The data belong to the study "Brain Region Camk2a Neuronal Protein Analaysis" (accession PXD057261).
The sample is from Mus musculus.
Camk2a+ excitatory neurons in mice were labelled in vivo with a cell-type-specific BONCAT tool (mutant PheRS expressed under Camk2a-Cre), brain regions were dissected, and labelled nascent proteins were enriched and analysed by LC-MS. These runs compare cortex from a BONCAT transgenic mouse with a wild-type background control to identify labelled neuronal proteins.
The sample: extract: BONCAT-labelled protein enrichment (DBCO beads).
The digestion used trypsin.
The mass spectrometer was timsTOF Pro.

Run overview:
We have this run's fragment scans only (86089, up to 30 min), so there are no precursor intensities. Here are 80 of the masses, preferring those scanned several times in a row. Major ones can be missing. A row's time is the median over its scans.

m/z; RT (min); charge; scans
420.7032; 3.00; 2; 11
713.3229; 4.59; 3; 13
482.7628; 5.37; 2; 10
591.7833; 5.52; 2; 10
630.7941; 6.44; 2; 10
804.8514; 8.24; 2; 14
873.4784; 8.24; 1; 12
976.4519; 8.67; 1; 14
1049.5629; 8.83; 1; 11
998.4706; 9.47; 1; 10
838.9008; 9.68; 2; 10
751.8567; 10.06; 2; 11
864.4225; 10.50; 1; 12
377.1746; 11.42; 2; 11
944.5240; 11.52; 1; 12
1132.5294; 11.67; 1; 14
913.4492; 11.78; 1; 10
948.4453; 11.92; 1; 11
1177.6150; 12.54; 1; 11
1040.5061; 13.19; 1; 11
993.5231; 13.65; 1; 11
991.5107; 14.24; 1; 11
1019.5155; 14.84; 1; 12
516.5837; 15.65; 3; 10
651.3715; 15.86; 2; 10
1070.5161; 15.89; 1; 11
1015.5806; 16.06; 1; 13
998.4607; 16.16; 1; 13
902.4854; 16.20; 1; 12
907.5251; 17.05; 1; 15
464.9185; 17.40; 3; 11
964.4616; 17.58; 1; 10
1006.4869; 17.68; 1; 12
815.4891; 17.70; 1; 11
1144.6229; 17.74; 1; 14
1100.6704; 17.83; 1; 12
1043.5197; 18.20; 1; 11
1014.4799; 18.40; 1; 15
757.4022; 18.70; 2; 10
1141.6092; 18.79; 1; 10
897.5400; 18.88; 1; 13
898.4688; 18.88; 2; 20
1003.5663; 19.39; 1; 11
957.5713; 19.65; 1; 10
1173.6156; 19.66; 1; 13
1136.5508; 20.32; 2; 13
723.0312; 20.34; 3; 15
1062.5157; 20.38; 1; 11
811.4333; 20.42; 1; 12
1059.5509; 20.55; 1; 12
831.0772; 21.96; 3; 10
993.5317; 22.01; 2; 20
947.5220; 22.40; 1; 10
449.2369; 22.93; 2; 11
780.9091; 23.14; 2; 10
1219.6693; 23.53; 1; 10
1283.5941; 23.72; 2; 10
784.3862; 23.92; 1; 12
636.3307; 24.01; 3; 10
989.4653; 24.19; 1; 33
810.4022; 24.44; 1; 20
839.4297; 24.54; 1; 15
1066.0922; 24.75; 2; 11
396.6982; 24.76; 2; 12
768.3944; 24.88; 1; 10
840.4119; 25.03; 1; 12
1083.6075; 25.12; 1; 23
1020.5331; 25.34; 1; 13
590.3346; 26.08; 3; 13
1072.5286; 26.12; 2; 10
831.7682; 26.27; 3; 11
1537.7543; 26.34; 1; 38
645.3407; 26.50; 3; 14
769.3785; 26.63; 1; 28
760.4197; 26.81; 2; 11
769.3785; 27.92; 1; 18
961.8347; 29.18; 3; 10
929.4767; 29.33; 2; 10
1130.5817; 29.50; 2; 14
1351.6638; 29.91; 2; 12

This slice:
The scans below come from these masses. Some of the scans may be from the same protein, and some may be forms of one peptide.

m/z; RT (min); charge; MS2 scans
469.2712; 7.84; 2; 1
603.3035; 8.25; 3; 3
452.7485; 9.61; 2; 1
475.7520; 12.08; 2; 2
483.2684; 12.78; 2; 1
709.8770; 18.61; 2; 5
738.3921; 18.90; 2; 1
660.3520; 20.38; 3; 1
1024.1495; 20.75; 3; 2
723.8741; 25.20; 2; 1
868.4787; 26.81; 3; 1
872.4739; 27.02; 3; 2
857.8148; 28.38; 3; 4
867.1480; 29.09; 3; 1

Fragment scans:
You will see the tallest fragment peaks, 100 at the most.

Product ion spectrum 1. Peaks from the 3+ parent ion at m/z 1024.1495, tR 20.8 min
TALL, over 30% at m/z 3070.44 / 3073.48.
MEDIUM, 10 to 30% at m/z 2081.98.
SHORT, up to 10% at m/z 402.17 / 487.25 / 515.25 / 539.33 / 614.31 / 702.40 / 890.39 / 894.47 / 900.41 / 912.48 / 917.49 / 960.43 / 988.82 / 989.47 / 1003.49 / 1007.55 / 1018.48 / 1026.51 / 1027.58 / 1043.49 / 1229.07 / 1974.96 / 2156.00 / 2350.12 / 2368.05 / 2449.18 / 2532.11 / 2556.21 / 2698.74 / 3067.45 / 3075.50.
Ions assigned:
y5+	539.33
y6+	702.40
y8+	917.49
y15++	900.41
y18+	2081.98
y21++	1229.07
y22+	2556.21
b5+	402.17
b6+	515.25
b7+	614.31
b9+	890.39
b10+	989.47
b18++	960.43
b23+	2532.11
a6+	487.25
p-NH3+++	1018.48
p+	3070.44
Potential peptides:
- SGDAAIVEM[Oxidation]VPGKPM[Dioxidation]C[Carbamidomethyl]VESFSQYPPLGR (40%)
From: Elongation factor 1-alpha 2 (Eef1a2, P62631), if the peptide is right

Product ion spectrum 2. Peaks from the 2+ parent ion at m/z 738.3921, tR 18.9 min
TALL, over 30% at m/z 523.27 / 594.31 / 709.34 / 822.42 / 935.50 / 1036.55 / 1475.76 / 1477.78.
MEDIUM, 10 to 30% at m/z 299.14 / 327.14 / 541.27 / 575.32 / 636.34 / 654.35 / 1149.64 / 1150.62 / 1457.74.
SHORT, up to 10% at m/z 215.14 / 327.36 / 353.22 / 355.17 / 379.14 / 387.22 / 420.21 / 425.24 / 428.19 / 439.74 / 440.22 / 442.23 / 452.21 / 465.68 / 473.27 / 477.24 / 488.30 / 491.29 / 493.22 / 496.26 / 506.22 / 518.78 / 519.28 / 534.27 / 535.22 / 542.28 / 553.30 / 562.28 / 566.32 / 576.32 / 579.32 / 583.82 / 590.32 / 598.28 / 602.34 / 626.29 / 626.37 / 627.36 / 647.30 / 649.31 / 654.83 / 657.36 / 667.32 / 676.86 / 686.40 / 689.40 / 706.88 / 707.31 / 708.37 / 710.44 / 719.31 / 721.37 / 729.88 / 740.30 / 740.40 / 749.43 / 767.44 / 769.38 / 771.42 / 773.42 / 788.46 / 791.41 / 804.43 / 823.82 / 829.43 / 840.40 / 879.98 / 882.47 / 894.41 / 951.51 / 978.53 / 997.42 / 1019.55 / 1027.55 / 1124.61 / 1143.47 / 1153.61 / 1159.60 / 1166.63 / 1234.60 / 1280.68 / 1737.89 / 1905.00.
Ions assigned:
y4+	523.27
y5+	594.31
y6+	709.34
y6++	355.17
y7+	822.42
y8+	935.50
y9+	1036.55
y9++	518.78
y10+	1149.64
y10++	575.32
b2+	327.14
b3+	440.22
b4+	541.27
b5+	654.35
b6+	767.44
b7+	882.47
y10-H2O++	566.32
b5-H2O+	636.34
b6-H2O+	749.43
a2+	299.14
p-NH3++	729.88
p+	1475.76
internal-YITI	491.29
Potential peptides:
- YYITIIDAPGH[Carbamidomethyl]R (70%)
From: Elongation factor 1-alpha 2 (Eef1a2, P62631), if the peptide is right

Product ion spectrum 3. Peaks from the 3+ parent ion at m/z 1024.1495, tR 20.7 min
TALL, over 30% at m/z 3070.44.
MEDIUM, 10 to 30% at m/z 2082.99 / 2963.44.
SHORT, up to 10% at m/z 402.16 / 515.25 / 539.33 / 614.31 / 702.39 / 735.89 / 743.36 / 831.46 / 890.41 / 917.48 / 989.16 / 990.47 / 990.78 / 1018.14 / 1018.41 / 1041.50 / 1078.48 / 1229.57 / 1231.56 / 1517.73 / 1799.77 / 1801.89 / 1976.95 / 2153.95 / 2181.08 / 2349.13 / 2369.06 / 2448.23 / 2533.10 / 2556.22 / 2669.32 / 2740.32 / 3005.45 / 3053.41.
Ions assigned:
y5+	539.33
y6+	702.39
y8+	917.48
y18++	1041.50
y19+	2181.08
y22+	2556.22
y23+	2669.32
y24+	2740.32
b5+	402.16
b6+	515.25
b7+	614.31
b8+	743.36
b20+	2153.95
b22+	2369.06
p-H2O+++	1018.14
p+	3070.44
Potential peptides:
- SGDAAIVEM[Oxidation]VPGKPM[Dioxidation]C[Carbamidomethyl]VESFSQYPPLGR (35%)
From: Elongation factor 1-alpha 2 (Eef1a2, P62631), if the peptide is right

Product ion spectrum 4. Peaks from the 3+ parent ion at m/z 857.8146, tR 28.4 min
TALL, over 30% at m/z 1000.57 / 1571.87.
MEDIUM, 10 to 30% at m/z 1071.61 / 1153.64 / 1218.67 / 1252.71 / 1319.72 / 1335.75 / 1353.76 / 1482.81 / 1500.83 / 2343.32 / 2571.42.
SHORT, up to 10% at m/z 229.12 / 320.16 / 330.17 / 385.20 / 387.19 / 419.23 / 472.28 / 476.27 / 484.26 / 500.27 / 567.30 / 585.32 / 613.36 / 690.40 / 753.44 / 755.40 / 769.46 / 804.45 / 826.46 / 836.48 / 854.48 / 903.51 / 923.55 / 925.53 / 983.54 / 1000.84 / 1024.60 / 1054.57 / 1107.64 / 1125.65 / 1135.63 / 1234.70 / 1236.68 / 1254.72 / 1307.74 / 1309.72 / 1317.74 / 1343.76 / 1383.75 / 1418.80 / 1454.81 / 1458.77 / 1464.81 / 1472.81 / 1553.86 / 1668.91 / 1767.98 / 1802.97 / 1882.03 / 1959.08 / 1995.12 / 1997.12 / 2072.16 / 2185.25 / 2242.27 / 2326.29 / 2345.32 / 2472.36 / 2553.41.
Ions assigned:
y4+	476.27
y6+	690.40
y7+	804.45
y8+	903.51
y9+	1000.57
y10+	1071.61
y11+	1218.67
y12+	1319.72
y13+	1418.80
y17+	1802.97
y18+	1959.08
y19+	2072.16
y20+	2185.25
y21+	2242.27
y22+	2343.32
y23+	2472.36
y23++	1236.68
b2+	229.12
b3+	330.17
b4+	387.19
b5+	500.27
b6+	613.36
b7+	769.46
b10+	1054.57
b11+	1153.64
b12+	1252.71
b13+	1353.76
b14+	1500.83
b15+	1571.87
b16+	1668.91
b17+	1767.98
b18+	1882.03
b19+	1995.12
y9-NH3+	983.54
b11-H2O+	1135.63
b12-H2O+	1234.70
b13-H2O+	1335.75
b14-H2O+	1482.81
b15-H2O+	1553.86
a5+	472.28
a11+	1125.65
p+	2571.42
internal-TFA	320.16
internal-VTFA	419.23
internal-PGMVV	484.26
Potential peptides:
- VETGILRPGMVVTFAPVNITTEVK (99%)
From: Elongation factor 1-alpha 2 (Eef1a2, P62631)

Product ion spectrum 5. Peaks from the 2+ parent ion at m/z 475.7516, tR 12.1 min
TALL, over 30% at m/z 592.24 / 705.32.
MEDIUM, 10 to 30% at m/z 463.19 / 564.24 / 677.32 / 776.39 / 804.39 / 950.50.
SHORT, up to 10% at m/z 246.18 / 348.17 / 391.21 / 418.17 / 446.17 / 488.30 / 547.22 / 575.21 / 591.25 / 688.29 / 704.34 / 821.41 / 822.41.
Ions assigned:
y2+	246.18
y4+	488.30
b2+	348.17
b3+	463.19
b4+	592.24
b5+	705.32
b6+	804.39
b3-NH3+	446.17
b4-NH3+	575.21
b5-NH3+	688.29
a4+	564.24
a5+	677.32
a6+	776.39
p+	950.50
Potential peptides:
- [Formyl]-RYDEIVK (85%)
From: Elongation factor 1-alpha 2 (Eef1a2, P62631)

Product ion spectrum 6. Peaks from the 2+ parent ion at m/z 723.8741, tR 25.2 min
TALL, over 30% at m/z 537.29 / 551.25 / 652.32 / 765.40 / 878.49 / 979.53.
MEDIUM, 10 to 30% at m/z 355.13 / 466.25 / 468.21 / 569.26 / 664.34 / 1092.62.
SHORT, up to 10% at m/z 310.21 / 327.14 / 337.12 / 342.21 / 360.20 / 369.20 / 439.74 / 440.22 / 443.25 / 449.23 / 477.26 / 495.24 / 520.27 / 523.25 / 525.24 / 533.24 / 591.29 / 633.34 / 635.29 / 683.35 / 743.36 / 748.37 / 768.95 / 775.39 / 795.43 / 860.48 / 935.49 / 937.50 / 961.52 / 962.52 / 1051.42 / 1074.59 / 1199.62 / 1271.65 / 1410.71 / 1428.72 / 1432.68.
Ions assigned:
y3+	369.20
y4+	466.25
y5+	537.29
y6+	652.32
y7+	765.40
y8+	878.49
y8++	439.74
y9+	979.53
y10+	1092.62
b2+	355.13
b3+	468.21
b4+	569.26
b6+	795.43
y4-NH3+	449.23
y6-NH3+	635.29
y7-NH3+	748.37
y9-H2O+	961.52
b2-H2O+	337.12
b4-H2O+	551.25
b5-H2O+	664.34
a2+	327.14
a3+	440.22
internal-TIID	443.25
Potential peptides:
- [Formyl]-YYITIIDAPGHR (90%)
From: Elongation factor 1-alpha 2 (Eef1a2, P62631)

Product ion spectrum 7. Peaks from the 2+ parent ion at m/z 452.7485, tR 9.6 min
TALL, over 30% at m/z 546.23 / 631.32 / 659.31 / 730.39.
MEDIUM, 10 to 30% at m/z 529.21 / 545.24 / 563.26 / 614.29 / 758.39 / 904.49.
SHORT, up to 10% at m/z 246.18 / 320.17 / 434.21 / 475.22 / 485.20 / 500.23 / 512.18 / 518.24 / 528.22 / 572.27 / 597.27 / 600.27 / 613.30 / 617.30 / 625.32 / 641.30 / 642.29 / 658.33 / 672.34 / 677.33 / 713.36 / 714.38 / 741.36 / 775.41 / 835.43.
Against scan 5, the neutral mass is about 46.01 Da lighter. Recurring here: scan 5's y2+. Moved by the same mass: scan 5's b4+ to 546.23, b5+ to 659.31, b6+ to 758.39.
Ions assigned:
y2+	246.18
b2+	320.17
b4+	546.23
b5+	659.31
b6+	758.39
b4-H2O+	528.22
b4-NH3+	529.21
b5-H2O+	641.30
b5-NH3+	642.29
b6-NH3+	741.36
a5+	631.32
a6+	730.39
p+	904.49
Potential peptides:
- RYD[Dehydrated]EIVK (65%)
- RYDE[Dehydrated]IVK (25%)
Localization is not certain.
From: Elongation factor 1-alpha 2 (Eef1a2, P62631)

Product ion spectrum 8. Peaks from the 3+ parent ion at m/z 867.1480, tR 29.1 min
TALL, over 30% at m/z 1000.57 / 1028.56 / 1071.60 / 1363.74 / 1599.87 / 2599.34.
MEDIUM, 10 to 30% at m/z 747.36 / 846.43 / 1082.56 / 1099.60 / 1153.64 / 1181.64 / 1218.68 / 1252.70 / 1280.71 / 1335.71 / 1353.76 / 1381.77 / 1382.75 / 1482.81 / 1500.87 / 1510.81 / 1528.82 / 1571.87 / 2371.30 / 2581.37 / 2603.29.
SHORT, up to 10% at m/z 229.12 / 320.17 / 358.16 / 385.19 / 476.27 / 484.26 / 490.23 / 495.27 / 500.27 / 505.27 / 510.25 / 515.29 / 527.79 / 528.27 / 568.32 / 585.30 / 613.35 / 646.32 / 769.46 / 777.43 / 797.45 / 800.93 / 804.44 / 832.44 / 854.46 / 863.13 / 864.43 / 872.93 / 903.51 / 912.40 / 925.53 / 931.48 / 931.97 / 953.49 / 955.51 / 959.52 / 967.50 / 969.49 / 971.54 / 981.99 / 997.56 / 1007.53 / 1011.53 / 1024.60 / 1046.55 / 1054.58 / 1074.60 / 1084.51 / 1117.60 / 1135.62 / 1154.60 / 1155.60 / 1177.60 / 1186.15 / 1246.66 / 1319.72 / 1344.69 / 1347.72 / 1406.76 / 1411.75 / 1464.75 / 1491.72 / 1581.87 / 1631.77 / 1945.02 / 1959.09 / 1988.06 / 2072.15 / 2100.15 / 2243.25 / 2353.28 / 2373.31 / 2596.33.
Against scan 4, the neutral mass is about 28.00 Da heavier. The peaks in common include scan 4's y7+, y8+, y9+, y10+, y11+, y12+, y18+ and y19+. Shifted by that mass: scan 4's b3+ to 358.16, b5+ to 528.27, b7+ to 797.45, b10+ to 1082.56, b11+ to 1181.64.
Ions assigned:
y4+	476.27
y7+	804.44
y8+	903.51
y9+	1000.57
y10+	1071.60
y11+	1218.68
y12+	1319.72
y18+	1959.09
y19+	2072.15
y22+	2371.30
y22++	1186.15
b2+	229.12
b3+	358.16
b5+	528.27
b7+	797.45
b10+	1082.56
b11+	1181.64
b12+	1280.71
b13+	1381.77
b14+	1528.82
b15+	1599.87
b18++	955.51
y10-NH3+	1054.58
y10-NH3++	527.79
y18-NH3++	971.54
y22-H2O+	2353.28
b5-H2O+	510.25
b13-H2O+	1363.74
b14-H2O+	1510.81
b15-H2O+	1581.87
a5+	500.27
a7+	769.46
a11+	1153.64
a12+	1252.70
a13+	1353.76
a15+	1571.87
internal-PGMV	385.19
internal-PGMVV	484.26
internal-PGMVVT	585.30
Potential peptides:
- VET[Formyl]GILRPGMVVTFAPVNITTEVK (55%)
- VETGILRPGMVVT[Formyl]FAPVNITTEVK (25%)
Localization is not certain.
From: Elongation factor 1-alpha 2 (Eef1a2, P62631), if the peptide is right

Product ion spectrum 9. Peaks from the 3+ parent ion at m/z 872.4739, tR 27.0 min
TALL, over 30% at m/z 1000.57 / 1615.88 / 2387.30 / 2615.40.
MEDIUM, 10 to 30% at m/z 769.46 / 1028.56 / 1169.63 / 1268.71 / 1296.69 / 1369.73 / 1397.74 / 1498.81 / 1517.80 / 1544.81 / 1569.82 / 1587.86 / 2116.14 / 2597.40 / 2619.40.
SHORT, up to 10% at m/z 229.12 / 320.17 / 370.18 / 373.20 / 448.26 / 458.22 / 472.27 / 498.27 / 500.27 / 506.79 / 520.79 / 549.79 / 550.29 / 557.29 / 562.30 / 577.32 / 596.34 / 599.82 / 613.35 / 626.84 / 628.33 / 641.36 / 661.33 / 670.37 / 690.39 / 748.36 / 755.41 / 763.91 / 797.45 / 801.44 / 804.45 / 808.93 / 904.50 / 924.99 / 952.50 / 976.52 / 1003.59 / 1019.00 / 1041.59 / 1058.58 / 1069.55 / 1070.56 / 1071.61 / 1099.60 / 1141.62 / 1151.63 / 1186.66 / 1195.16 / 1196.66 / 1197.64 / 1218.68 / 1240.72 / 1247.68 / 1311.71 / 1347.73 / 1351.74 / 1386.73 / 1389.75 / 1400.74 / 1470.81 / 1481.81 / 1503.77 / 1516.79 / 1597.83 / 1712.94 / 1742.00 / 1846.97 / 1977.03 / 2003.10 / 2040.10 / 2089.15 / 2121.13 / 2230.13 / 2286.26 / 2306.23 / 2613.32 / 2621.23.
Relative to scan 4, this peptide measures about 43.98 Da heavier. The peaks in common include scan 4's b2+, b5+, b6+, b7+, y7+, y9+, y10+ and y11+. Moved by the same mass: that scan's b13+ to 1397.74, b14+ to 1544.81, b15+ to 1615.88, y17+ to 1846.97, y19+ to 2116.14.
Ions assigned:
y5+	577.32
y7+	804.45
y9+	1000.57
y10+	1071.61
y11+	1218.68
y12+	1347.73
y17+	1846.97
y19+	2116.14
y19++	1058.58
y21+	2286.26
y22+	2387.30
b2+	229.12
b5+	500.27
b6+	613.35
b7+	769.46
b10+	1070.56
b11+	1169.63
b12+	1268.71
b13+	1397.74
b14+	1544.81
b15+	1615.88
b11-H2O+	1151.63
b14-H2O++	763.91
b15-H2O+	1597.83
a15+	1587.86
p+	2615.40
internal-RP[Oxidation]GM	458.22
Potential peptides:
- VETGILRP[Oxidation]GMVVT[Formyl]FAPVNITTEVK (50%)
- VETGILRPGM[Oxidation]VVT[Formyl]FAPVNITTEVK (35%)
Localization is not certain.
From: Elongation factor 1-alpha 2 (Eef1a2, P62631)

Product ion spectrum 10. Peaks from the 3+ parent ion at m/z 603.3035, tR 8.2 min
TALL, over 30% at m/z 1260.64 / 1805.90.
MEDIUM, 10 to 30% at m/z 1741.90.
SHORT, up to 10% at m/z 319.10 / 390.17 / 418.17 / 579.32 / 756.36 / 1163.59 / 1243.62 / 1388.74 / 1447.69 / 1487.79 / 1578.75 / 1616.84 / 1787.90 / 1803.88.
Ions assigned: nothing assigned
Potential peptides: none found

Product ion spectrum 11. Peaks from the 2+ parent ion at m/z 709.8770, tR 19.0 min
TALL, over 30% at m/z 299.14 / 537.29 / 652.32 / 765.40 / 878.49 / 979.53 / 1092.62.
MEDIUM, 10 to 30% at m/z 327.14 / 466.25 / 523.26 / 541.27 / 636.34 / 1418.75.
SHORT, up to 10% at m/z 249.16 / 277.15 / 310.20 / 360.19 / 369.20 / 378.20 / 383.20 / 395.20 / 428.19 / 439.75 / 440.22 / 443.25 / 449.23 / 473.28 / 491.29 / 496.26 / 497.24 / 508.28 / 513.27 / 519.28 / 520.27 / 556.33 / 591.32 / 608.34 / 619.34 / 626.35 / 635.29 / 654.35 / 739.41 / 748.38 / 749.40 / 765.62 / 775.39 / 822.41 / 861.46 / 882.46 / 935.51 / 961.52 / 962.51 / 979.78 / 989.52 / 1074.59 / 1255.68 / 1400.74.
Relative to scan 6, this peptide measures about 27.99 Da lighter. Shared peaks include scan 6's y4+, y5+, y6+, y7+, y8+, y8++, y9+ and y10+. Moved by the same mass: that scan's b2+ to 327.14, b3+ to 440.22, b4+ to 541.27.
Ions assigned:
y3+	369.20
y4+	466.25
y5+	537.29
y6+	652.32
y7+	765.40
y7++	383.20
y8+	878.49
y8++	439.75
y9+	979.53
y10+	1092.62
y11+	1255.68
b2+	327.14
b3+	440.22
b4+	541.27
b5+	654.35
b7+	882.46
y4-NH3+	449.23
y5-NH3+	520.27
y6-NH3+	635.29
y7-NH3+	748.38
y8-NH3+	861.46
y9-H2O+	961.52
y9-NH3+	962.51
y11-H2O++	619.34
b4-H2O+	523.26
b5-H2O+	636.34
a2+	299.14
a4+	513.27
a5+	626.35
p+	1418.75
internal-YI-CO	249.16
internal-YI	277.15
internal-YIT-H2O	360.19
internal-YIT	378.20
internal-TIID	443.25
internal-YITI	491.29
Potential peptides:
- YYITIIDAPGHR (99%)
From: Elongation factor 1-alpha 2 (Eef1a2, P62631)

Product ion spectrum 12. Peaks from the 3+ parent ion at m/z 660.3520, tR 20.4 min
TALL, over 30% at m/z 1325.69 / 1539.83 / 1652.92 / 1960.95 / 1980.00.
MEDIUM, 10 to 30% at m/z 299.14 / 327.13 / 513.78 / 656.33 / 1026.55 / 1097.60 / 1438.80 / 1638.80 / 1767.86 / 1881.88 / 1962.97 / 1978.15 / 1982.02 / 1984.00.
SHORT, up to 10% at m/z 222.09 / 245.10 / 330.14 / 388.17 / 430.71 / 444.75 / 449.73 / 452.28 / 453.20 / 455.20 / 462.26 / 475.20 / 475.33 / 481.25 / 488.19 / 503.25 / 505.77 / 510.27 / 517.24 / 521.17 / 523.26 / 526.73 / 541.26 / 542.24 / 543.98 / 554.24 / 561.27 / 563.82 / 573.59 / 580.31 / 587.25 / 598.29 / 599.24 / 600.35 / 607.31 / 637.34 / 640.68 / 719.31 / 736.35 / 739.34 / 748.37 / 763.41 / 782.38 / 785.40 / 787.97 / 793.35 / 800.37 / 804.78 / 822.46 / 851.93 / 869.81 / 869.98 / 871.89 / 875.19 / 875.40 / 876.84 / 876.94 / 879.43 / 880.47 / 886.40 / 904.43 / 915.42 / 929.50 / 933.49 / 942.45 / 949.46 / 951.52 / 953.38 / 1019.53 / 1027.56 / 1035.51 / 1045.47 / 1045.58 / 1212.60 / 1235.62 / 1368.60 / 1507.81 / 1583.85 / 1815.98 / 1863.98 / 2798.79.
Relative to scan 11, the neutral mass is about 560.29 Da heavier. Shared peaks include scan 11's b2+ and b4+. Moved by the same mass: that scan's y3+ to 929.50 (y7+ here), y4+ to 1026.55 (y8+ here), y5+ to 1097.60 (y9+ here), y6+ to 1212.60 (y10+ here), y7+ to 1325.69 (y11+ here).
Ions assigned:
y7+	929.50
y8+	1026.55
y8++	513.78
y9+	1097.60
y10+	1212.60
y11+	1325.69
y12+	1438.80
y13+	1539.83
y14+	1652.92
y15+	1815.98
b2+	327.13
b4+	541.26
y10-NH3++	598.29
b4-H2O+	523.26
b14-NH3++	851.93
a2+	299.14
Potential peptides:
- YYITIIDAPGH[Carbamidomethyl]RDFIK (70%)
From: Elongation factor 1-alpha 2 (Eef1a2, P62631), if the peptide is right

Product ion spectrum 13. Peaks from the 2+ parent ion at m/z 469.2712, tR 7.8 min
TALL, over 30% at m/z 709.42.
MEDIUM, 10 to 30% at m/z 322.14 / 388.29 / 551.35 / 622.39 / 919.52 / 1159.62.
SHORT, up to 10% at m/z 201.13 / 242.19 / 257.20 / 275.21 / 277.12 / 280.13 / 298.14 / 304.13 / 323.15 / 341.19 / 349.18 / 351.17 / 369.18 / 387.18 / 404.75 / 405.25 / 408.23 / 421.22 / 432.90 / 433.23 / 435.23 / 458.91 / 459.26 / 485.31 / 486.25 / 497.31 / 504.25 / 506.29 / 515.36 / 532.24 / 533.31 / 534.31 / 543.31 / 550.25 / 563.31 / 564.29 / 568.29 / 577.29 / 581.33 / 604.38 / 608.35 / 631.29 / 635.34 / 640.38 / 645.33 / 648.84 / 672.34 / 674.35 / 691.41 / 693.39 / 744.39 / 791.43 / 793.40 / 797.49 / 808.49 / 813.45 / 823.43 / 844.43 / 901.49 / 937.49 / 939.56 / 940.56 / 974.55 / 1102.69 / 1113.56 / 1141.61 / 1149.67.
Ions assigned:
y2+	275.21
y3+	388.29
y4+	551.35
y5+	622.39
y6+	709.42
y7+	808.49
y7++	404.75
b4+	387.18
b5+	550.25
b7+	791.43
y2-H2O+	257.20
y6-H2O+	691.41
b3-H2O+	298.14
b4-H2O+	369.18
b5-H2O+	532.24
b6-H2O+	645.33
a2+	201.13
internal-IK	242.19
internal-SAY-H2O	304.13
internal-SAY	322.14
internal-YIK	405.25
internal-SAYI	435.23
Potential peptides:
- EVSAYIKK (99%)
From: Elongation factor 1-alpha 2 (Eef1a2, P62631)

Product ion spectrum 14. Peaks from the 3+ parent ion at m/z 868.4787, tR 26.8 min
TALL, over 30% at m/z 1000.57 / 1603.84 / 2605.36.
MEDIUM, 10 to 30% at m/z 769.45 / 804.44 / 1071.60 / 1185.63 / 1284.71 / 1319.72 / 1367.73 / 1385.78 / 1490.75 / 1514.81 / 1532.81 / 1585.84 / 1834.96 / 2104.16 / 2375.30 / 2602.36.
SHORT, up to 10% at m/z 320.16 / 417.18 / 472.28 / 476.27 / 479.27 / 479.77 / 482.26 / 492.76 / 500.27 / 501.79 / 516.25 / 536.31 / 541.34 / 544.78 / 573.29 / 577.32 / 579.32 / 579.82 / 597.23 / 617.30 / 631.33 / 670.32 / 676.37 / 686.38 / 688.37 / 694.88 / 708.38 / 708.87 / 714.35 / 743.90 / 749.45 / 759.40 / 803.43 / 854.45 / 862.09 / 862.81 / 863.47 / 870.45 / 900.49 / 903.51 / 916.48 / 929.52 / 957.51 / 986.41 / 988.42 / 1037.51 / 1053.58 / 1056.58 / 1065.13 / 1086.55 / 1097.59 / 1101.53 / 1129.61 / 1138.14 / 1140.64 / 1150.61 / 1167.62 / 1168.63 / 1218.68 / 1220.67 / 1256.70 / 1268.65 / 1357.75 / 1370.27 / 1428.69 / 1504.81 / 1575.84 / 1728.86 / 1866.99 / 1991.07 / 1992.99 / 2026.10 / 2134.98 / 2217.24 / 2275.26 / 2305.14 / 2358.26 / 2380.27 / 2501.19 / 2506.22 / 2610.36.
Against scan 4, this peptide measures about 31.99 Da heavier. Shared peaks include that scan's b7+, y4+, y7+, y8+, y9+, y10+, y11+ and y12+. Moved by the same mass: scan 4's b10+ to 1086.55, b11+ to 1185.63, b12+ to 1284.71, b14+ to 1532.81, b15+ to 1603.84.
Ions assigned:
y4+	476.27
y5+	577.32
y7+	804.44
y8+	903.51
y9+	1000.57
y10+	1071.60
y10++	536.31
y11+	1218.68
y12+	1319.72
y17+	1834.96
y18+	1991.07
y19+	2104.16
y20+	2217.24
y22+	2375.30
b5+	500.27
b7+	769.45
b10+	1086.55
b11+	1185.63
b12+	1284.71
b14+	1532.81
b15+	1603.84
b17++	900.49
b18++	957.51
b22+	2358.26
y10-H2O+	1053.58
b5-H2O+	482.26
b11-H2O+	1167.62
b13-H2O+	1367.73
b14-H2O+	1514.81
b15-H2O+	1585.84
b23-NH3++	1220.67
a5+	472.28
a12+	1256.70
p-NH3+++	862.81
internal-TFA	320.16
internal-P[Oxidation]GM[Oxidation]V	417.18
internal-P[Oxidation]GM[Oxidation]VV	516.25
internal-P[Oxidation]GM[Oxidation]VVT	617.30
b11-H2O+ 13C	1168.63
Potential peptides:
- VETGILRP[Oxidation]GM[Oxidation]VVTFAPVNITTEVK (75%)
From: Elongation factor 1-alpha 2 (Eef1a2, P62631), if the peptide is right

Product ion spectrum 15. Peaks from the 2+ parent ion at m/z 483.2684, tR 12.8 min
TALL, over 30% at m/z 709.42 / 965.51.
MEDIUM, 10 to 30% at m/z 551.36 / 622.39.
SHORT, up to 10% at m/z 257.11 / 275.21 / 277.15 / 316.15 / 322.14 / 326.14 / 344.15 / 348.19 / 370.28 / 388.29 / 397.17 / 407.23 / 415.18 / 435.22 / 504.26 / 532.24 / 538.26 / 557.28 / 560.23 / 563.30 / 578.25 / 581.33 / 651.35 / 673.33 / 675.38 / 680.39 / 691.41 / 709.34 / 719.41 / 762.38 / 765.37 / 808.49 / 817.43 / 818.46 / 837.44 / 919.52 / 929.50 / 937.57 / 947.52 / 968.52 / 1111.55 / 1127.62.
Relative to scan 13, this peptide measures about 27.99 Da heavier. Recurring here: scan 13's y2+, y3+, y4+, y5+, y6+ and y7+. Shifted by that mass: that scan's b4+ to 415.18, b5+ to 578.25.
Ions assigned:
y2+	275.21
y3+	388.29
y4+	551.36
y5+	622.39
y6+	709.42
y7+	808.49
b2+	257.11
b3+	344.15
b4+	415.18
b5+	578.25
y3-H2O+	370.28
y6-H2O+	691.41
b3-H2O+	326.14
b4-H2O+	397.17
b5-H2O+	560.23
a3+	316.15
internal-SAY	322.14
internal-AYI	348.19
internal-SAYI	435.22
Potential peptides:
- [Formyl]-EVSAYIKK (85%)
From: Elongation factor 1-alpha 2 (Eef1a2, P62631)

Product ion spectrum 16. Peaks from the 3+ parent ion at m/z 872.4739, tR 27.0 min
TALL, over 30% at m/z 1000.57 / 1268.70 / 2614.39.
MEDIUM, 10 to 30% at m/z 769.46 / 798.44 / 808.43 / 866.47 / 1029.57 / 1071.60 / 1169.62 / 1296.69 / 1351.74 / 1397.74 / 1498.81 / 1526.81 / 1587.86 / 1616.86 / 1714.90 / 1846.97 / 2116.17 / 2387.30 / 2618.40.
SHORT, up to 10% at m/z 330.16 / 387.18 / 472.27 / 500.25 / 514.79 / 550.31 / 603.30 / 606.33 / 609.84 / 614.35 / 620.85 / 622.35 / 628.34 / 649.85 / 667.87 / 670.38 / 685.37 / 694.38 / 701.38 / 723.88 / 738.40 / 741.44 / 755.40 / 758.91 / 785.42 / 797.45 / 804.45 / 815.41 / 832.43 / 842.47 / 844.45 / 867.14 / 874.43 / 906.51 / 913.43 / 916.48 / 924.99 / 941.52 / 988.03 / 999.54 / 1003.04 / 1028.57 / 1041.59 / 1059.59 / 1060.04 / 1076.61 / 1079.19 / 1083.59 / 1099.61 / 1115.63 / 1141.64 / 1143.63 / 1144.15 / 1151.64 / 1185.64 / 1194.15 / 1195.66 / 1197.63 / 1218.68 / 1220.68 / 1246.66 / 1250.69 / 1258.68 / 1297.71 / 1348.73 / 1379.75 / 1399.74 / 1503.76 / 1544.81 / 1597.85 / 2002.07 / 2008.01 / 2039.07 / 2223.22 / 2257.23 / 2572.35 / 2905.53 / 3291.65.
Relative to scan 4, the neutral mass is about 43.98 Da heavier. The peaks in common include scan 4's b3+, b4+, b7+, y7+, y9+, y10+ and y11+. Shifted by that mass: that scan's b13+ to 1397.74, b14+ to 1544.81, b19+ to 2039.07, y17+ to 1846.97, y19+ to 2116.17.
Ions assigned:
y7+	804.45
y9+	1000.57
y10+	1071.60
y11+	1218.68
y11++	609.84
y17+	1846.97
y19+	2116.17
y21++	1143.63
y22+	2387.30
y22++	1194.15
y23++	1258.68
b3+	330.16
b4+	387.18
b7+	769.46
b12+	1268.70
b13+	1397.74
b14+	1544.81
b15++	808.43
b19+	2039.07
b22++	1185.64
b11-H2O+	1151.64
b12-H2O+	1250.69
b13-H2O+	1379.75
b14-H2O+	1526.81
b15-H2O+	1597.85
b21-H2O+	2223.22
p-H2O+++	866.47
internal-PGM[Oxidation]VV	500.25
Potential peptides:
- VETGILRPGM[Oxidation]VVT[Formyl]FAPVNITTEVK (60%)
- VETGILRP[Oxidation]GMVVT[Formyl]FAPVNITTEVK (25%)
Localization is not certain.
From: Elongation factor 1-alpha 2 (Eef1a2, P62631)

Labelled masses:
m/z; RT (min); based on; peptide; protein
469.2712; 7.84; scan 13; EVSAYIKK; Eef1a2
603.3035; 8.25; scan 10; unknown; -
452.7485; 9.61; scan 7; RYD[Dehydrated]EIVK (site uncertain); Eef1a2
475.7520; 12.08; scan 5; [Formyl]-RYDEIVK; Eef1a2
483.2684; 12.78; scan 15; [Formyl]-EVSAYIKK; Eef1a2
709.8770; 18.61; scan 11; YYITIIDAPGHR; Eef1a2
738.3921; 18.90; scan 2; YYITIIDAPGH[Carbamidomethyl]R (uncertain); Eef1a2, if the peptide is right
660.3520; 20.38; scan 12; YYITIIDAPGH[Carbamidomethyl]RDFIK (uncertain); Eef1a2, if the peptide is right
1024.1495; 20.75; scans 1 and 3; SGDAAIVEM[Oxidation]VPGKPM[Dioxidation]C[Carbamidomethyl]VESFSQYPPLGR (only a guess); Eef1a2, if the peptide is right
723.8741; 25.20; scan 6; [Formyl]-YYITIIDAPGHR; Eef1a2
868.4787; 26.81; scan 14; VETGILRP[Oxidation]GM[Oxidation]VVTFAPVNITTEVK (uncertain); Eef1a2, if the peptide is right
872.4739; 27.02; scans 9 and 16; VETGILRPGM[Oxidation]VVT[Formyl]FAPVNITTEVK (site uncertain); Eef1a2
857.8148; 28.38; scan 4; VETGILRPGMVVTFAPVNITTEVK; Eef1a2
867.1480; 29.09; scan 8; VET[Formyl]GILRPGMVVTFAPVNITTEVK (uncertain); Eef1a2, if the peptide is right

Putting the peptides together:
- Scans 4, 5, 6, 7, 9, 11, 13, 15 and 16: 4 peptides of Elongation factor 1-alpha 2 (Eef1a2, P62631). These scans cover residues 85-96, 166-180 and 267-290 of its 463 residues. Scans 1, 2, 3, 8, 12 and 14 may belong here too.